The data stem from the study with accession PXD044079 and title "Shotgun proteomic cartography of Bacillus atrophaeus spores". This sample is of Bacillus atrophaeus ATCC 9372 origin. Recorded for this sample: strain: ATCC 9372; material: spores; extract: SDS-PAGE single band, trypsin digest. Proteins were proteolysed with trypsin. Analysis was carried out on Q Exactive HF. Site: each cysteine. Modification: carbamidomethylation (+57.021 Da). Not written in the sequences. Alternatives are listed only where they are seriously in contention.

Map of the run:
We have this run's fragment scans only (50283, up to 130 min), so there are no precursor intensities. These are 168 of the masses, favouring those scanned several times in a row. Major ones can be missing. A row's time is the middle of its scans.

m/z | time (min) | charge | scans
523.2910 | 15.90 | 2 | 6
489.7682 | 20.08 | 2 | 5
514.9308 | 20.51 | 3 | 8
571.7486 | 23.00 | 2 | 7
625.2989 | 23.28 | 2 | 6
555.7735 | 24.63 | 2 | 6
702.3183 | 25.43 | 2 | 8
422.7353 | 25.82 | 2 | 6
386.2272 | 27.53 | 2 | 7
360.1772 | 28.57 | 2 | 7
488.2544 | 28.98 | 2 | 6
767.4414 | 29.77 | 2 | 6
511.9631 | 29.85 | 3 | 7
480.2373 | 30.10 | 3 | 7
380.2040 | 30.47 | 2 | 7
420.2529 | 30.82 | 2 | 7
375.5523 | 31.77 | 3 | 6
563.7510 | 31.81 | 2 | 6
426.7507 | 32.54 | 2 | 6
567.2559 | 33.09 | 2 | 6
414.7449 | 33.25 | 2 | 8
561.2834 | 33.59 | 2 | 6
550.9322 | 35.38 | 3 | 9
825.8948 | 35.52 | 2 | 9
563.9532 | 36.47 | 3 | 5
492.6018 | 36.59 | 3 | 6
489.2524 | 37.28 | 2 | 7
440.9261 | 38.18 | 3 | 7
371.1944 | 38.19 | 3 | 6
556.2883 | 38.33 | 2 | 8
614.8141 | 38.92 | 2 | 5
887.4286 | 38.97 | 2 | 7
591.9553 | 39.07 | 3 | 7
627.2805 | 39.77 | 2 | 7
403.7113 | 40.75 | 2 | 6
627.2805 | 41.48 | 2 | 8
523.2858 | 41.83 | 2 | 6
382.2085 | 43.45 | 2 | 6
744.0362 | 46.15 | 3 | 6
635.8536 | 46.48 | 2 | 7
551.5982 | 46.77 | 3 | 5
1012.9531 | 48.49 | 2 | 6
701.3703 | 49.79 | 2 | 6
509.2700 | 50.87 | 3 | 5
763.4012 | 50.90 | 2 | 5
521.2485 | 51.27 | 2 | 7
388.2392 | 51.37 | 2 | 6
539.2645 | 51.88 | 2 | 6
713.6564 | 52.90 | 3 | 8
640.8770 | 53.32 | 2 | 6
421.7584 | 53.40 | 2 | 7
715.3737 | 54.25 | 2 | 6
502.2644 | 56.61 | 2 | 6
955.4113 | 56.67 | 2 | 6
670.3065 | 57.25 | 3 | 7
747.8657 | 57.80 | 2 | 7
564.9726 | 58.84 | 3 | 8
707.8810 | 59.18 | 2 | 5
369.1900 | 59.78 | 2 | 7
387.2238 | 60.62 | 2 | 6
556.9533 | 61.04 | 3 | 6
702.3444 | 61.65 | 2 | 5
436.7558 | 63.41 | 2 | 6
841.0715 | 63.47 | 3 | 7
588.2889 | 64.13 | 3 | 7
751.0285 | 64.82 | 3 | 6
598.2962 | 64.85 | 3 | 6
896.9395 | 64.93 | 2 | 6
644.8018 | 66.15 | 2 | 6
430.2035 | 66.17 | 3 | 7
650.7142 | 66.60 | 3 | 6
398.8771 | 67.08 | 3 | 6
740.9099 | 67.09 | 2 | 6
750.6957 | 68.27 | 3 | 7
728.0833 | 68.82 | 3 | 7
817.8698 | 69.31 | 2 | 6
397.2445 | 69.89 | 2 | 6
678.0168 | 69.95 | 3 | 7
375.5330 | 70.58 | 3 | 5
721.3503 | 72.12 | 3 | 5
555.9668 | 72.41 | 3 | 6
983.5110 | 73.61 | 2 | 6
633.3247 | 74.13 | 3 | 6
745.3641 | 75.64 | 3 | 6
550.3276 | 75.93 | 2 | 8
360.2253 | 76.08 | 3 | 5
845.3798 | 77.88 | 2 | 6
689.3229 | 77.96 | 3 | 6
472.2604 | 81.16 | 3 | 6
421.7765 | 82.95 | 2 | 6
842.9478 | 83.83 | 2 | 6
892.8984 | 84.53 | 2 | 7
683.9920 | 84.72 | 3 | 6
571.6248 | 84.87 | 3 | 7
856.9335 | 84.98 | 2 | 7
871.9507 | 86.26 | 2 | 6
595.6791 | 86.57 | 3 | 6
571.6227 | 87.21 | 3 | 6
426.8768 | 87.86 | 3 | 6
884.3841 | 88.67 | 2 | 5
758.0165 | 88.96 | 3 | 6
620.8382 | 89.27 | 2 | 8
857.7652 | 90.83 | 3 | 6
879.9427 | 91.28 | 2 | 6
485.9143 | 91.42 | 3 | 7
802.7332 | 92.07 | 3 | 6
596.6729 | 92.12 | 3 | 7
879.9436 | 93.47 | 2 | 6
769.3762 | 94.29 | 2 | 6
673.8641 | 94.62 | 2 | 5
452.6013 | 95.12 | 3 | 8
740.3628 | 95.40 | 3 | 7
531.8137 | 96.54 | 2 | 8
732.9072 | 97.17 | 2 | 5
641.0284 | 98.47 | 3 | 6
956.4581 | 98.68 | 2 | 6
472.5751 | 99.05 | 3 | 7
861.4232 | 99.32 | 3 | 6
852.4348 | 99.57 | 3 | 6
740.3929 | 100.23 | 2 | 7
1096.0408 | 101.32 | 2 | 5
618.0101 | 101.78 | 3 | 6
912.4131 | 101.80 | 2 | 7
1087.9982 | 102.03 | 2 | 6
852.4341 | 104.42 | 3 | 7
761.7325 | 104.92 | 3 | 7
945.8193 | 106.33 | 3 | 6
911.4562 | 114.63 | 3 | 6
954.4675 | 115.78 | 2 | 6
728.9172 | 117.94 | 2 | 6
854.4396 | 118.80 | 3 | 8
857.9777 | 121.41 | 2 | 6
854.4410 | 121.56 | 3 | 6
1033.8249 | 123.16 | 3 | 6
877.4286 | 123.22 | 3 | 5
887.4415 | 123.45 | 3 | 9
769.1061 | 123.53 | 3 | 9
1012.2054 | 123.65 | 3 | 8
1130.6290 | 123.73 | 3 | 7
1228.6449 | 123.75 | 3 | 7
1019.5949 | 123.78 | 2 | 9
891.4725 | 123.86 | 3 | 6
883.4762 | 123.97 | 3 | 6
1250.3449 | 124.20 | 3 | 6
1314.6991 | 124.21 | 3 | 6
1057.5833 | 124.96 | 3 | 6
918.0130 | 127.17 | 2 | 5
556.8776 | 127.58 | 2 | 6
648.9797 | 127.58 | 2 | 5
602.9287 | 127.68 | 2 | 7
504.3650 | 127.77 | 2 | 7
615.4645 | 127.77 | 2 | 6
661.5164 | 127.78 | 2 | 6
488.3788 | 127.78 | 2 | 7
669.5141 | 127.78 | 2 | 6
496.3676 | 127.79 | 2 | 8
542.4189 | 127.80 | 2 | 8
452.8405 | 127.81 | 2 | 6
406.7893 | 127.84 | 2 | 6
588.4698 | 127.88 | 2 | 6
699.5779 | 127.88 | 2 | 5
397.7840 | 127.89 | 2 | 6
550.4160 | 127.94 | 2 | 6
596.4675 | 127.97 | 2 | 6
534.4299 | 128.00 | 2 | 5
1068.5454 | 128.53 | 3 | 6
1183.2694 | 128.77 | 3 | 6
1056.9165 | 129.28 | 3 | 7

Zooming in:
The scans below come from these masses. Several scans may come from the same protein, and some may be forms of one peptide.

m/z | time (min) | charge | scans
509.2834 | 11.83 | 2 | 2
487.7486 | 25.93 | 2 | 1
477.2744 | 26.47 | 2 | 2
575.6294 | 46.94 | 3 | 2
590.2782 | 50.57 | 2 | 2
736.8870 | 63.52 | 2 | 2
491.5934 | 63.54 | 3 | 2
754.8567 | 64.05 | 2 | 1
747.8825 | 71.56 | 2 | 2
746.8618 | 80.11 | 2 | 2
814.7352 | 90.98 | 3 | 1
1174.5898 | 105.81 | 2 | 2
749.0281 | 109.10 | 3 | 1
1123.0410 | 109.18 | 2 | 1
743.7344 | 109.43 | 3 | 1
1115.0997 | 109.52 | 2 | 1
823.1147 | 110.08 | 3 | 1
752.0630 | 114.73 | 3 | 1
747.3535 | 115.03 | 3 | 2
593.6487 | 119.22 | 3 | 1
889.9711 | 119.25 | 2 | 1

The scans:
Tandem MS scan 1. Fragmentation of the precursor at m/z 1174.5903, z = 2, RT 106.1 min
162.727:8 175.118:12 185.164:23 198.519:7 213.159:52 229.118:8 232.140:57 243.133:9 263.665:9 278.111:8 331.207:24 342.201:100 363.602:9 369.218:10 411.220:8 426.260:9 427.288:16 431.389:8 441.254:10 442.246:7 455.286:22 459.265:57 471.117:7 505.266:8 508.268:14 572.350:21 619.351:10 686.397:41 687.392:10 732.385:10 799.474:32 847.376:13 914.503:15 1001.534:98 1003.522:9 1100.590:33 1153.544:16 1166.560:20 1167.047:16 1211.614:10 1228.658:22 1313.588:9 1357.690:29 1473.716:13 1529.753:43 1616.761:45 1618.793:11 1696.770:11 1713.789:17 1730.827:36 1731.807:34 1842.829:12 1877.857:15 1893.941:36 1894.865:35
Putative peptide: LVEIYNSGDEQVSDLNIQVGR
Probability: 99%
Also possible: -
Fragment assignments:
175.118 → y1
185.164 → a2
213.159 → b2
229.118 → int. VE
232.140 → y2
243.133 → int. EI
278.111 → int. YN
331.207 → y3
342.201 → b3
427.288 → a4
441.254 → y4-H2O
455.286 → b4
459.265 → y4
505.266 → int. VEIY
572.350 → y5
686.397 → y6
732.385 → b6
799.474 → y7
914.503 → y8
1001.534 → y9
1228.658 → y11
1529.753 → y14
1713.789 → y16-NH3
1730.827 → y16

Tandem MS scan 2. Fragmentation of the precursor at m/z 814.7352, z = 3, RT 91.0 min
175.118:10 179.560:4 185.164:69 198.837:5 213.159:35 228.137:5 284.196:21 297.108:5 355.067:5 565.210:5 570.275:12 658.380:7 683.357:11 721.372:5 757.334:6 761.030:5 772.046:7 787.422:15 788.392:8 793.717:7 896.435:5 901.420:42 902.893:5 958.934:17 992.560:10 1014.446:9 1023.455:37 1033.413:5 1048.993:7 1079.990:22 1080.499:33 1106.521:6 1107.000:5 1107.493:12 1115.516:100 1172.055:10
Putative peptide: VIAIEDGVIVRDESRGEYGSYD
Probability: 90%
Also possible: -
Fragment assignments:
185.164 → a2
213.159 → b2
284.196 → b3
297.108 → y2
901.420 → y16 2+
958.934 → y17 2+
1014.446 → y18-H2O 2+
1023.455 → y18 2+
1033.413 → y9
1079.990 → y19 2+
1080.499 → y19 2+ M+1
1107.000 → y20-NH3 2+
1107.493 → y20-NH3 2+ M+1
1115.516 → y20 2+
1172.055 → y21 2+

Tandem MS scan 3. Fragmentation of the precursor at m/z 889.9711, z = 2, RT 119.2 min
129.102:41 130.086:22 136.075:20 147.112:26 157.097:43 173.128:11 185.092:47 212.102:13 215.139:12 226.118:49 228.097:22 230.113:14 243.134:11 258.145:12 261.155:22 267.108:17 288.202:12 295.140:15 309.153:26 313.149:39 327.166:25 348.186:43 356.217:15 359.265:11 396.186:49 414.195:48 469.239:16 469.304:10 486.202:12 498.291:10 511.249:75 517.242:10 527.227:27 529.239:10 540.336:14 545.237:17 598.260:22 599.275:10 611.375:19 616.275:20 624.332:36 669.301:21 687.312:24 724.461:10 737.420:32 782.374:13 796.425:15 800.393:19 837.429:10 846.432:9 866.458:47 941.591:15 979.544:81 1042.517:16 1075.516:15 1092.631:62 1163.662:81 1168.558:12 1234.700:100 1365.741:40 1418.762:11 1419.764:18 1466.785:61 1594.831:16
Putative peptide: SPQTMAAIIELLYSNK
Probability: 99%
Also possible: -
Fragment assignments:
129.102 → y1-H2O
130.086 → y1-NH3
136.075 → immonium Y
147.112 → y1
157.097 → a2
185.092 → b2
212.102 → int. QT-H2O
215.139 → int. IE-CO
226.118 → int. PQ
230.113 → int. QT
243.134 → int. IE
261.155 → y2
295.140 → b3-H2O
309.153 → int. PQT-H2O
313.149 → b3
327.166 → int. PQT
348.186 → y3
356.217 → int. IIE
396.186 → b4-H2O
414.195 → b4
469.304 → int. IIEL
511.249 → y4
517.242 → a5
527.227 → b5-H2O
529.239 → int. PQTMA
545.237 → b5
598.260 → b6-H2O
616.275 → b6
624.332 → y5
669.301 → b7-H2O
687.312 → b7
737.420 → y6
800.393 → b8
866.458 → y7
979.544 → y8
1042.517 → b10
1092.631 → y9
1163.662 → y10
1234.700 → y11
1365.741 → y12
1466.785 → y13
1594.831 → y14

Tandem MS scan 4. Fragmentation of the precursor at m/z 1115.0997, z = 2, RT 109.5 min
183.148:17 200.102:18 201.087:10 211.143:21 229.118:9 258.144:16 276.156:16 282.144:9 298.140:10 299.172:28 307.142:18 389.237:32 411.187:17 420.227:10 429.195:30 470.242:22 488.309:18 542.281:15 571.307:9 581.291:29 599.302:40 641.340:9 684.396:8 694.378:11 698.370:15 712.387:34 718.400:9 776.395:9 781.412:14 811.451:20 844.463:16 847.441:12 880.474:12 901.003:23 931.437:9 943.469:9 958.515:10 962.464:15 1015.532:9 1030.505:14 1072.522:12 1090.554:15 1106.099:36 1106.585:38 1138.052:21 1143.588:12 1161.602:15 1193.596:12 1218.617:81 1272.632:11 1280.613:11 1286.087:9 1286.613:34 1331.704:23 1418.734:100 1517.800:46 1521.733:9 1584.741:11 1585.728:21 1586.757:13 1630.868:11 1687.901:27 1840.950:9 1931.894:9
Putative peptide: EALDLGLVSIGAKDETEVLEK
Probability: 99%
Also possible: -
Fragment assignments:
201.087 → b2
229.118 → int. LD
258.144 → y2-H2O
276.156 → y2
389.237 → y3
411.187 → b4-H2O
429.195 → b4
488.309 → y4
542.281 → b5
571.307 → a6
581.291 → b6-H2O
599.302 → b6
684.396 → a7
694.378 → b7-H2O
712.387 → b7
718.400 → y6
811.451 → b8
844.463 → y16 2+
847.441 → y7
880.474 → b9-H2O
901.003 → y17 2+
958.515 → y18 2+
962.464 → y8
1090.554 → y9
1106.099 → p-H2O 2+
1106.585 → p-NH3 2+
1143.588 → y10-H2O
1161.602 → y10
1218.617 → y11
1331.704 → y12
1418.734 → y13
1517.800 → y14
1630.868 → y15
1687.901 → y16
1840.950 → b18

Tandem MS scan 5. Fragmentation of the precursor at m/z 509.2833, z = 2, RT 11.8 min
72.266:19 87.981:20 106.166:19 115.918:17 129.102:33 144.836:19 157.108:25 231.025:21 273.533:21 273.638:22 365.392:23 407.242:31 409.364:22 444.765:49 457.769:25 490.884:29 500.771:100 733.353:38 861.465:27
Putative peptide: RKPQFRGE
Probability: 90%
Also possible: -
Fragment assignments:
407.242 → b6 2+
500.771 → p-NH3 2+
733.353 → y6
861.465 → y7

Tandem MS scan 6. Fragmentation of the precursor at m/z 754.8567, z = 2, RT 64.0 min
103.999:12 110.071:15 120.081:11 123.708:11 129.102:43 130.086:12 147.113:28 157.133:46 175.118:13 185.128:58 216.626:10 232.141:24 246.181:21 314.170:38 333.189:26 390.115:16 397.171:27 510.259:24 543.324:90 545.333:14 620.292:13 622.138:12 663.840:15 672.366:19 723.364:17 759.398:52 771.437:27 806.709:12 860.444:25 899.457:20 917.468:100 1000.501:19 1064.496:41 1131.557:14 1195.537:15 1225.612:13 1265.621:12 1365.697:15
Putative peptide: ALEMM[Oxidation]GTSEPITGR
Probability: 99%
Also possible: -
Fragment assignments:
157.133 → a2
175.118 → y1
185.128 → b2
232.141 → y2
314.170 → b3
333.189 → y3
543.324 → y5
672.366 → y6
759.398 → y7
860.444 → y8
899.457 → y9-H2O
917.468 → y9
1000.501 → y10-CH4SO
1064.496 → y10
1195.537 → y11

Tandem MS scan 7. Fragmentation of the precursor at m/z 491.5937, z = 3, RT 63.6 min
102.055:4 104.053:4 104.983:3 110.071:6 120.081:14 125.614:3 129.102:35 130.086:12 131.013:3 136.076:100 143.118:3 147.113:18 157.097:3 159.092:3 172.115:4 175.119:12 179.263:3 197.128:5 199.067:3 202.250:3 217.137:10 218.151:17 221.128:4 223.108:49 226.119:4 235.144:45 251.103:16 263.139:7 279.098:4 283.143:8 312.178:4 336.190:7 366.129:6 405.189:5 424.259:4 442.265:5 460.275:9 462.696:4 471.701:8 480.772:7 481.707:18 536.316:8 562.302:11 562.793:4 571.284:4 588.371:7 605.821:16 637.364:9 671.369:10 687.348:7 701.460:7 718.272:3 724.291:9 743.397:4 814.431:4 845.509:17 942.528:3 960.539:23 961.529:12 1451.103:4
Putative peptide: VYSYDGSLKLEAK
Probability: 99%
Also possible: -
Fragment assignments:
102.055 → immonium E
129.102 → y1-H2O
130.086 → y1-NH3
136.076 → immonium Y
147.113 → y1
218.151 → y2
223.108 → int. YS-CO
235.144 → a2
251.103 → int. YS
263.139 → b2
279.098 → int. YD
366.129 → int. SYD
442.265 → y4-H2O
460.275 → y4
480.772 → y9 2+
562.302 → y10 2+
588.371 → y5
605.821 → y11 2+
687.348 → y12 2+
701.460 → y6
845.509 → y8
942.528 → y9-H2O
960.539 → y9

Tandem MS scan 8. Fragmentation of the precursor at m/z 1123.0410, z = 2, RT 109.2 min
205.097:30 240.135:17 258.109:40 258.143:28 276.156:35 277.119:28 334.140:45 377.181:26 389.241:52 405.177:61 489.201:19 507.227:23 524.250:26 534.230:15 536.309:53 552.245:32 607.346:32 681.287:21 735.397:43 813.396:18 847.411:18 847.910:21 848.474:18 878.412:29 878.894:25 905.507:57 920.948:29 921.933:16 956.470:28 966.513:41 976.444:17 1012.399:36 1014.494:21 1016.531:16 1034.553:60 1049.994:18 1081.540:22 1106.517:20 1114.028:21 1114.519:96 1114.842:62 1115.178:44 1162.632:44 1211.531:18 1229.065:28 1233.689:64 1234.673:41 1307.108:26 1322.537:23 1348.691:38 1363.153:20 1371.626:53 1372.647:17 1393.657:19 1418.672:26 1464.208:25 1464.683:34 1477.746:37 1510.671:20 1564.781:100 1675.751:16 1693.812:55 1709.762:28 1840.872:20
Putative peptide: FGEAFESEDAKEGIQAFLEK
Probability: 99%
Also possible: -
Fragment assignments:
205.097 → b2
258.109 → int. GEA
258.143 → y2-H2O
276.156 → y2
277.119 → int. FE
334.140 → b3
377.181 → a4
389.241 → y3
405.177 → b4
524.250 → a5
534.230 → b5-H2O
536.309 → y4
552.245 → b5
607.346 → y5
681.287 → b6
735.397 → y6
847.411 → y15 2+
847.910 → y15 2+ M+1
848.474 → y7
905.507 → y8
920.948 → y16 2+
956.470 → y17 2+
976.444 → b18-H2O 2+
1012.399 → b9
1016.531 → y9-H2O
1034.553 → y9
1049.994 → b19 2+
1114.028 → p-H2O 2+
1114.519 → p-NH3 2+
1162.632 → y10
1211.531 → b11
1233.689 → y11
1322.537 → b12-H2O
1348.691 → y12
1477.746 → y13
1510.671 → b14
1564.781 → y14
1693.812 → y15
1709.762 → b16
1840.872 → y16

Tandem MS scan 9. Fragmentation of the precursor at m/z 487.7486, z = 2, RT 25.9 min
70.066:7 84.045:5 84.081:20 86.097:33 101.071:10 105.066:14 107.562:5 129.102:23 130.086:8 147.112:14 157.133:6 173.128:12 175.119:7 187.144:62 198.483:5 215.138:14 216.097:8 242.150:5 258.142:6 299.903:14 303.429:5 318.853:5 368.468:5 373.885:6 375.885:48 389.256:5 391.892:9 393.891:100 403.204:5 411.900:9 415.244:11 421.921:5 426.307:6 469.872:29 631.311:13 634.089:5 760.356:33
Putative peptide: TLEEVNNR
Probability: 99%
Also possible: -
Fragment assignments:
84.045 → immonium E-H2O
86.097 → immonium L/I
175.119 → y1
187.144 → a2
215.138 → b2
403.204 → y3
631.311 → y5
760.356 → y6

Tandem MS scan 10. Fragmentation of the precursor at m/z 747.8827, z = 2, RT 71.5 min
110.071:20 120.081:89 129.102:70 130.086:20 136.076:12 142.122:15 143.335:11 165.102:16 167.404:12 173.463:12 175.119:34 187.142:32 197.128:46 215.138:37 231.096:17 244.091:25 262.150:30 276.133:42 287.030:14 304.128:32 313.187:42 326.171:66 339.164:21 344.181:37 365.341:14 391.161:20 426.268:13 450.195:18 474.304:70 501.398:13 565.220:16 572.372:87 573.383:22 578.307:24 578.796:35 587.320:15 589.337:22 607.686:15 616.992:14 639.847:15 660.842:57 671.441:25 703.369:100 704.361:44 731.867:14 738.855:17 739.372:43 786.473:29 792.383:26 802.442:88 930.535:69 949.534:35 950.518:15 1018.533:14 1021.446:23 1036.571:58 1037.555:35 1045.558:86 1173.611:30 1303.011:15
Putative peptide: SSFQDKVNDLVSR
Probability: 99%
Also possible: -
Fragment assignments:
120.081 → immonium F
175.119 → y1
244.091 → int. QD
262.150 → y2
276.133 → int. FQ
304.128 → b3-H2O
391.161 → int. FQD
450.195 → b4
474.304 → y4
565.220 → b5
578.307 → y10-H2O 2+
578.796 → y10-NH3 2+
587.320 → y10 2+
589.337 → y5
660.842 → y11 2+
703.369 → y6
704.361 → y12 2+
739.372 → p-NH3 2+
792.383 → b7
802.442 → y7
930.535 → y8
1021.446 → b9
1045.558 → y9
1173.611 → y10

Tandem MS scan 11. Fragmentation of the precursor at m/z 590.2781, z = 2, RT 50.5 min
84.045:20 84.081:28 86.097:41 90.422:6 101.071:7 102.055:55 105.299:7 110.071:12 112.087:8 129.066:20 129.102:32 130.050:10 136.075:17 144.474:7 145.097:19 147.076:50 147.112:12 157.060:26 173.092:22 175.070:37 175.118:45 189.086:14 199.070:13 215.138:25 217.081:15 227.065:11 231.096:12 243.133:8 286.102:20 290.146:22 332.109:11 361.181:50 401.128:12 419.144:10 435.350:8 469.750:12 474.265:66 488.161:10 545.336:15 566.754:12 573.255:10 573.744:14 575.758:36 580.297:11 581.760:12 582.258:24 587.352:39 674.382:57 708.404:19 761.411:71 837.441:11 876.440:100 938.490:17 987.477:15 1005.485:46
Putative peptide: SSEDSSLLADR
Probability: 99%
Also possible: -
Fragment assignments:
84.045 → immonium E-H2O
86.097 → immonium L/I
102.055 → immonium E
112.087 → immonium R-NH3
147.076 → a2
157.060 → b2-H2O
175.070 → b2
175.118 → y1
189.086 → int. SE-CO
199.070 → int. SE-H2O
217.081 → int. SE
286.102 → b3-H2O
290.146 → y2
332.109 → int. SED
361.181 → y3
401.128 → b4-H2O
419.144 → b4
474.265 → y4
488.161 → b5-H2O
581.760 → p-NH3 2+
587.352 → y5
674.382 → y6
761.411 → y7
876.440 → y8
987.477 → y9-H2O
1005.485 → y9
Probably co-isolated: ELTEYIERK [z=2] - y1 147.112, b2 243.133, y4 545.336, y5 708.404, y6 837.441, y7 938.490

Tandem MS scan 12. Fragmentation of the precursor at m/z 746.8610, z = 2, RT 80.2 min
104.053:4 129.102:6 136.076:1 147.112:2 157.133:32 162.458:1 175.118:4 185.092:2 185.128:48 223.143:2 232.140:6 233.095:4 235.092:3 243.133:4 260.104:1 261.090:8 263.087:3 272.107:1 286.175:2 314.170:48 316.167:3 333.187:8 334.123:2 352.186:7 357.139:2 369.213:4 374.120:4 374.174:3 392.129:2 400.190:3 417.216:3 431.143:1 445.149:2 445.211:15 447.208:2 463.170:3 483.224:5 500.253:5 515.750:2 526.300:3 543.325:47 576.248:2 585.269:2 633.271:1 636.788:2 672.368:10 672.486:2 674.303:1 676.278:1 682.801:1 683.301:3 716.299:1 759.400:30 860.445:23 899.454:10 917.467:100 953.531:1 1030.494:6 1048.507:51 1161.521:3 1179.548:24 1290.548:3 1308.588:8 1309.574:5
Against scan 6, the neutral mass is about 15.99 Da lighter. The peaks in common include scan 6's y1, y2, y3, y5, y6, y7, y8 and y9. Moved by the same mass: scan 6's y10 to 1048.507, y11 to 1179.548.
Putative peptide: ALEMMGTSEPITGR
Probability: 99%
Also possible: -
Fragment assignments:
104.053 → immonium M
157.133 → a2
175.118 → y1
185.128 → b2
232.140 → y2
233.095 → int. EM-CO
235.092 → int. MM-CO
243.133 → int. LE
261.090 → int. EM
263.087 → int. MM
286.175 → a3
314.170 → b3
333.187 → y3
369.213 → int. PITG
374.120 → int. EMM-H2O
374.174 → int. LEM
392.129 → int. EMM
417.216 → a4
445.211 → b4
515.750 → y10-H2O 2+
526.300 → y5-NH3
543.325 → y5
576.248 → b5
633.271 → b6
672.368 → y6
759.400 → y7
860.445 → y8
899.454 → y9-H2O
917.467 → y9
1030.494 → y10-H2O
1048.507 → y10
1179.548 → y11
1308.588 → y12

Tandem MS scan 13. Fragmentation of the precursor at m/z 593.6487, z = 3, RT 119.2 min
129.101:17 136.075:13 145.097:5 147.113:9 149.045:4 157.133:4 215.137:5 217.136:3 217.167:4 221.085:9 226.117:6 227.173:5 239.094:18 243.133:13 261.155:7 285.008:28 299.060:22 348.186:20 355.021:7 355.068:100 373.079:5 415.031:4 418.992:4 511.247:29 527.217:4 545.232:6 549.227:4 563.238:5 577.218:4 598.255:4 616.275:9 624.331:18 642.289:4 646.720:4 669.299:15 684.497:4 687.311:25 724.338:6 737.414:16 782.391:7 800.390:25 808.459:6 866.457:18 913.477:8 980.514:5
Same neutral mass as scan 3, at another charge and at about the same time. Recurring here: scan 3's b8, y1, y2, y3, y4, y5, y6 and y7.
Putative peptide: SPQTMAAIIELLYSNK
Probability: 99%
Also possible: -
Fragment assignments:
129.101 → y1-H2O
136.075 → immonium Y
147.113 → y1
215.137 → int. IE-CO
226.117 → int. PQ
227.173 → int. II
243.133 → int. IE
261.155 → y2
348.186 → y3
511.247 → y4
545.232 → b5
598.255 → b6-H2O
616.275 → b6
624.331 → y5
669.299 → b7-H2O
687.311 → b7
737.414 → y6
782.391 → b8-H2O
800.390 → b8
866.457 → y7
913.477 → b9

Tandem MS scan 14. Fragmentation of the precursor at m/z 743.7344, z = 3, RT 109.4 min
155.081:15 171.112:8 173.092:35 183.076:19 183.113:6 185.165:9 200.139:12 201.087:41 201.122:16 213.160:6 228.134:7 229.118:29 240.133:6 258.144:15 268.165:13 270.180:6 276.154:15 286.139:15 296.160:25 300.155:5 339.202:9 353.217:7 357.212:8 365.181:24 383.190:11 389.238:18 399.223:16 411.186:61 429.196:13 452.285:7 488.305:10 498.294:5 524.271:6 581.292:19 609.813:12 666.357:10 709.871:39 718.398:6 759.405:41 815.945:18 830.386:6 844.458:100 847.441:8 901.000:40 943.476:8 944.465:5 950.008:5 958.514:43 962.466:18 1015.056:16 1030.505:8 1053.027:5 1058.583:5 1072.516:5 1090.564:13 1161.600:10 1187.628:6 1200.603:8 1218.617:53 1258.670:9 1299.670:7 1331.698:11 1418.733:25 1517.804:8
The same neutral mass as scan 4, in a different charge state and at about the same time. Shared peaks include scan 4's y10, y11, y12, y13, y14, y16 2+, y17 2+ and y18 2+.
Putative peptide: EALDLGLVSIGAKDETEVLEK
Probability: 99%
Also possible: -
Fragment assignments:
171.112 → int. LG
173.092 → a2
183.076 → b2-H2O
183.113 → int. SI-H2O
185.165 → int. LV-CO
200.139 → int. AK
201.087 → b2
201.122 → int. SI
213.160 → int. LV
229.118 → int. LD
258.144 → y2-H2O
270.180 → int. GLV
276.154 → y2
286.139 → int. DLG
296.160 → b3-H2O
300.155 → int. ALD
357.212 → int. GLVS
389.238 → y3
399.223 → int. LDLG
411.186 → b4-H2O
429.196 → b4
488.305 → y4
524.271 → b5-H2O
609.813 → y11 2+
666.357 → y12 2+
709.871 → y13 2+
718.398 → y6
759.405 → y14 2+
815.945 → y15 2+
844.458 → y16 2+
847.441 → y7
901.000 → y17 2+
950.008 → y18-NH3 2+
958.514 → y18 2+
962.466 → y8
1015.056 → y19 2+
1090.564 → y9
1161.600 → y10
1200.603 → y11-H2O
1218.617 → y11
1331.698 → y12
1418.733 → y13
1517.804 → y14

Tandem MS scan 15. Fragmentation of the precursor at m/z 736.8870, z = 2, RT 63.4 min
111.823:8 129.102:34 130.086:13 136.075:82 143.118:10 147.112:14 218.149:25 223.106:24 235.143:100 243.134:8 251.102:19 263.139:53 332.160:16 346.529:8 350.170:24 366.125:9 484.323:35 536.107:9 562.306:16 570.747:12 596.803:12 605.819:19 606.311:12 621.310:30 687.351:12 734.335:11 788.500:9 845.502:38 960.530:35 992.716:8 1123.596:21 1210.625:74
Same neutral mass as scan 7, at another charge and at about the same time. Recurring here: that scan's b2, y1, y2, y8, y9, y10 2+, y11 2+ and y12 2+.
Putative peptide: VYSYDGSLKLEAK
Probability: 99%
Also possible: -
Fragment assignments:
129.102 → y1-H2O
130.086 → y1-NH3
136.075 → immonium Y
147.112 → y1
218.149 → y2
223.106 → int. YS-CO
235.143 → a2
243.134 → int. LE
251.102 → int. YS
263.139 → b2
332.160 → b3-H2O
350.170 → b3
562.306 → y10 2+
605.819 → y11 2+
687.351 → y12 2+
845.502 → y8
960.530 → y9
1123.596 → y10
1210.625 → y11

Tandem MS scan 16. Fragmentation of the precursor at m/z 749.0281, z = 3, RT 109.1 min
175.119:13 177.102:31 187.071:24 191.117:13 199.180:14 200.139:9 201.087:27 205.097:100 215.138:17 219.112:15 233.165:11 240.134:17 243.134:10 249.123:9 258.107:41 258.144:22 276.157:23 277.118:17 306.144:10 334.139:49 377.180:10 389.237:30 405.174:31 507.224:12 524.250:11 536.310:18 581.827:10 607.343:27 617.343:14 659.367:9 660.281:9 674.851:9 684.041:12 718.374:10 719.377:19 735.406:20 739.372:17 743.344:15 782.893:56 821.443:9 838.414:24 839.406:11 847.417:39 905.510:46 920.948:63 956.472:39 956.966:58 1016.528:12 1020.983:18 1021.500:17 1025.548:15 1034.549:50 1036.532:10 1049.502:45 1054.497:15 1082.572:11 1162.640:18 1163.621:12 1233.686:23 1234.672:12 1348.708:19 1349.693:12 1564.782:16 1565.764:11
Same neutral mass as scan 8, in a different charge state and at about the same time. Recurring here: scan 8's y9, y10, y11, y12, y14, y15 2+, y16 2+ and y17 2+.
Putative peptide: FGEAFESEDAKEGIQAFLEK
Probability: 99%
Also possible: -
Fragment assignments:
177.102 → a2
187.071 → int. GE
191.117 → int. AF-CO
200.139 → int. AK
201.087 → int. EA
205.097 → b2
215.138 → int. LE-CO
219.112 → int. AF
243.134 → int. LE
249.123 → int. FE-CO
258.107 → int. GEA
258.144 → y2-H2O
276.157 → y2
277.118 → int. FE
306.144 → a3
334.139 → b3
377.180 → a4
389.237 → y3
405.174 → b4
536.310 → y4
581.827 → y10 2+
607.343 → y5
617.343 → y11 2+
674.851 → y12 2+
718.374 → y6-NH3
735.406 → y6
739.372 → y13 2+
743.344 → p-NH3 3+
782.893 → y14 2+
838.414 → y15-H2O 2+
847.417 → y15 2+
905.510 → y8
920.948 → y16 2+
956.472 → y17 2+
956.966 → y17 2+ M+1
1016.528 → y9-H2O
1020.983 → y18 2+
1034.549 → y9
1049.502 → y19 2+
1162.640 → y10
1233.686 → y11
1348.708 → y12
1564.782 → y14

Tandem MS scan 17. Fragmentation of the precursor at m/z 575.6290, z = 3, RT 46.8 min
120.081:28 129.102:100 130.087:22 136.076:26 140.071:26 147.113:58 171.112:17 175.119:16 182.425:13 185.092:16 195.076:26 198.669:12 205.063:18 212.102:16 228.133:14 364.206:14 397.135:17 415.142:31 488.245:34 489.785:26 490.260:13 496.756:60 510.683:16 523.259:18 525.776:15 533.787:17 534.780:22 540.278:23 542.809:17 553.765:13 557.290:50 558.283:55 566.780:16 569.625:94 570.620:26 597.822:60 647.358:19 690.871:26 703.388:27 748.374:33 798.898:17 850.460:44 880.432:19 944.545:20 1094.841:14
Putative peptide: QTDSVSEKFKEGLEK
Probability: 99%
Also possible: -
Fragment assignments:
120.081 → immonium F
129.102 → y1-H2O
130.087 → y1-NH3
147.113 → y1
171.112 → int. GL
212.102 → b2-H2O
415.142 → b4-NH3
489.785 → y8 2+
557.290 → y5-H2O
558.283 → y5-NH3
566.780 → b10-H2O 2+
569.625 → p-H2O 3+
597.822 → y10 2+
647.358 → y11 2+
690.871 → y12 2+
703.388 → y6
748.374 → y13 2+
798.898 → y14 2+
850.460 → y7

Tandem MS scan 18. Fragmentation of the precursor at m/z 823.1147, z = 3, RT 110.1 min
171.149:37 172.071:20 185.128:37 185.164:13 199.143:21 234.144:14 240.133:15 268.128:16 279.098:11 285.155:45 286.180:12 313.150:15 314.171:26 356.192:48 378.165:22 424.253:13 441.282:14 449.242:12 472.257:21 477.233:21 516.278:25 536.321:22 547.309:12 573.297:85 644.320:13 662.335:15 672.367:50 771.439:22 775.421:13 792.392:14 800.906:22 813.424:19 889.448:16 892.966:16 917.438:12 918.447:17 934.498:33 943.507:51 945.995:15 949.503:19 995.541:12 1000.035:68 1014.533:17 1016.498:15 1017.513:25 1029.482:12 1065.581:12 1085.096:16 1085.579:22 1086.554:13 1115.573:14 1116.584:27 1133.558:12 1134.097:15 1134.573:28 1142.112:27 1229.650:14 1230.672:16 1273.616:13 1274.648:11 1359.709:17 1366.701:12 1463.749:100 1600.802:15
Putative peptide: AINGITIAIHPGEFVYVVGPSGAGK
Probability: 99%
Also possible: -
Fragment assignments:
171.149 → int. VV-CO
172.071 → int. NG
185.128 → b2
199.143 → int. VV
285.155 → int. ING
313.150 → int. PSGA
356.192 → b4
516.278 → y6
573.297 → y7
672.367 → y8
771.439 → y9
792.392 → y16-NH3 2+
800.906 → y16 2+
892.966 → y18 2+
934.498 → y10
949.503 → y19 2+
1000.035 → y20 2+
1085.096 → y22 2+
1142.112 → y23 2+
1366.701 → y14
1463.749 → y15
1600.802 → y16

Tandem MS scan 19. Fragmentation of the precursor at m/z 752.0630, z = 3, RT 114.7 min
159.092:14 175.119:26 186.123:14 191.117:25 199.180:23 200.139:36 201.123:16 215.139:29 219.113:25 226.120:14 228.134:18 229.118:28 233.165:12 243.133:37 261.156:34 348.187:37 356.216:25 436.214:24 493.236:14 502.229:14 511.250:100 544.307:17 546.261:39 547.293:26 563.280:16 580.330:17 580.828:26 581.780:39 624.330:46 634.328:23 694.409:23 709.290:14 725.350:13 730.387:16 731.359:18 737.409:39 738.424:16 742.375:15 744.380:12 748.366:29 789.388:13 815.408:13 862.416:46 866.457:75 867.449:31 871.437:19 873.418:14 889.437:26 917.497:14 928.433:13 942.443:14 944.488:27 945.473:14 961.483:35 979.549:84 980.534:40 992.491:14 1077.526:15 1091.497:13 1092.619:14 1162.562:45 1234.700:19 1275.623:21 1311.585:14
Against scan 3, the neutral mass is about 475.24 Da heavier. The peaks in common include that scan's y3, y4, y5, y6, y7, y8, y9 and y11. Shifted by that mass: scan 3's b4 to 889.437 (b8 here), b6 to 1091.497 (b10 here), b7 to 1162.562 (b11 here), b8 to 1275.623 (b12 here).
Putative peptide: FAEKSPQTMAAIIELLYSNK
Probability: 99%
Also possible: -
Fragment assignments:
191.117 → a2
215.139 → int. IE-CO
219.113 → b2
226.120 → int. PQ
243.133 → int. IE
261.156 → y2
348.187 → y3
356.216 → int. IIE
436.214 → b8-H2O 2+
493.236 → y4-H2O
502.229 → b9-NH3 2+
511.250 → y4
546.261 → b10 2+
563.280 → b5
581.780 → b11 2+
624.330 → y5
737.409 → y6
866.457 → y7
871.437 → b8-H2O
889.437 → b8
945.473 → b17-NH3 2+
979.549 → y8
1091.497 → b10
1092.619 → y9
1162.562 → b11
1234.700 → y11
1275.623 → b12

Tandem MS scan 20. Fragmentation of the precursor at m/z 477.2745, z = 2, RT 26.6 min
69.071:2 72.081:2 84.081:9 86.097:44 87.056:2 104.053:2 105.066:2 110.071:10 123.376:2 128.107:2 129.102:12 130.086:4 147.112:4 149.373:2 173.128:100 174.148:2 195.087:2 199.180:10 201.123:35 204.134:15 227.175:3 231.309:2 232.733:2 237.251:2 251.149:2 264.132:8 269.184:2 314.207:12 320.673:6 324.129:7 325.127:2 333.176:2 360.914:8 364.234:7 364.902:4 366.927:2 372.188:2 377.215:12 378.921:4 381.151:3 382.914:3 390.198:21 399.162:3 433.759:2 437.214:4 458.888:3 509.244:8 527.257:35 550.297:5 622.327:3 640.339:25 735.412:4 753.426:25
Putative peptide: SIIIHGEGK
Probability: 99%
Also possible: -
Fragment assignments:
84.081 → immonium K-NH3
86.097 → immonium L/I
110.071 → immonium H
129.102 → y1-H2O
130.086 → y1-NH3
147.112 → y1
173.128 → a2
195.087 → int. HG
199.180 → int. II-CO
201.123 → b2
204.134 → y2
227.175 → int. II
251.149 → int. IH
264.132 → y5 2+
314.207 → b3
320.673 → y6 2+
324.129 → int. HGE
333.176 → y3
364.234 → int. IIH
372.188 → y4-H2O
377.215 → y7 2+
381.151 → int. HGEG
390.198 → y4
433.759 → y8 2+
437.214 → int. IHGE
509.244 → y5-H2O
527.257 → y5
622.327 → y6-H2O
640.339 → y6
735.412 → y7-H2O
753.426 → y7

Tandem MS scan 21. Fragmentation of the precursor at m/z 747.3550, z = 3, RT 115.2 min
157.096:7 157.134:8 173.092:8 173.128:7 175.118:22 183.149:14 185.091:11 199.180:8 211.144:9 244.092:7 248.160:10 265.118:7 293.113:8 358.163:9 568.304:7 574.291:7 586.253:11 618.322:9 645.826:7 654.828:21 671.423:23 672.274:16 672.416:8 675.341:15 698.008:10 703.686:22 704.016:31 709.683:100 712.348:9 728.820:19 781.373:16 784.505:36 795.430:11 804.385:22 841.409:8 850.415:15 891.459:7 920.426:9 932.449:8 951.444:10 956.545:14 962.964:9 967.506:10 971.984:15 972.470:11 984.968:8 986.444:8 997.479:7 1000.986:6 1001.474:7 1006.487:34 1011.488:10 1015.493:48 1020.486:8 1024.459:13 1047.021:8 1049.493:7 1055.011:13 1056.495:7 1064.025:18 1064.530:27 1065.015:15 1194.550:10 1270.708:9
Putative peptide: ILDELSTCLDQFETDANVR as its M+1 isotope
Probability: 90%
Also possible: -
Fragment assignments:
175.118 → y1
199.180 → a2
574.291 → y5
675.341 → y6
804.385 → y7
932.449 → b8
951.444 → y8
1194.550 → y10

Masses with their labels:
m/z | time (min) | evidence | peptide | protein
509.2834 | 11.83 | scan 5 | RKPQFRGE | Enoyl-CoA hydratase (A0ABM5LZS2)
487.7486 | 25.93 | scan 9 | TLEEVNNR | ftsE
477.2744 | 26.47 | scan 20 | SIIIHGEGK | Enoyl-CoA hydratase (A0ABM5LZS2)
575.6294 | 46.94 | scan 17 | QTDSVSEKFKEGLEK | ftsY
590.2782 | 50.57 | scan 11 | SSEDSSLLADR | Enoyl-CoA hydratase (A0ABM5LZS2)
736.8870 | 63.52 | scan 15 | VYSYDGSLKLEAK | Enoyl-CoA hydratase (A0ABM5LZS2)
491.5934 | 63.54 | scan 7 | VYSYDGSLKLEAK | Enoyl-CoA hydratase (A0ABM5LZS2)
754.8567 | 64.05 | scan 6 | ALEMM[Oxidation]GTSEPITGR | Enoyl-CoA hydratase (A0ABM5LZS2)
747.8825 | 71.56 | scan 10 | SSFQDKVNDLVSR | ftsY
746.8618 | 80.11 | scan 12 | ALEMMGTSEPITGR | Enoyl-CoA hydratase (A0ABM5LZS2)
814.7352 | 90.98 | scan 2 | VIAIEDGVIVRDESRGEYGSYD | ftsE
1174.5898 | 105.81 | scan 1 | LVEIYNSGDEQVSDLNIQVGR | ftsY
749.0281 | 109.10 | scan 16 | FGEAFESEDAKEGIQAFLEK | Enoyl-CoA hydratase (A0ABM5LZS2)
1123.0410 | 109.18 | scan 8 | FGEAFESEDAKEGIQAFLEK | Enoyl-CoA hydratase (A0ABM5LZS2)
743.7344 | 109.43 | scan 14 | EALDLGLVSIGAKDETEVLEK | Enoyl-CoA hydratase (A0ABM5LZS2)
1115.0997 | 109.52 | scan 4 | EALDLGLVSIGAKDETEVLEK | Enoyl-CoA hydratase (A0ABM5LZS2)
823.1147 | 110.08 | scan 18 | AINGITIAIHPGEFVYVVGPSGAGK | ftsE
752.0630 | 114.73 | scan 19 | FAEKSPQTMAAIIELLYSNK | Enoyl-CoA hydratase (A0ABM5LZS2)
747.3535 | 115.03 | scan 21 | ILDELSTCLDQFETDANVR as its M+1 isotope | Enoyl-CoA hydratase (A0ABM5LZS2)
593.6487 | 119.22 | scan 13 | SPQTMAAIIELLYSNK | Enoyl-CoA hydratase (A0ABM5LZS2)
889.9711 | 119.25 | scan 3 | SPQTMAAIIELLYSNK | Enoyl-CoA hydratase (A0ABM5LZS2)

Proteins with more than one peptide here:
- Scans 1, 10 and 17: 3 peptides of Signal recognition particle receptor FtsY (ftsY, A0ABM5LWI3). These scans cover residues 14-28, 31-43 and 99-119 of its 329 residues.
- Scans 2, 9 and 18: 3 peptides of Cell division ATP-binding protein FtsE (ftsE, A0ABM5M1H9). These scans cover residues 17-41, 179-186 and 207-228 of its 228 residues.
- Scans 3, 4, 5, 6, 7, 8, 11, 12, 13, 14, 15, 16, 19, 20 and 21: 10 peptides of Enoyl-CoA hydratase (BATR1942_12030, A0ABM5LZS2). These scans cover residues 29-56, 72-82, 155-189, 197-229 and 231-258 of its 258 residues.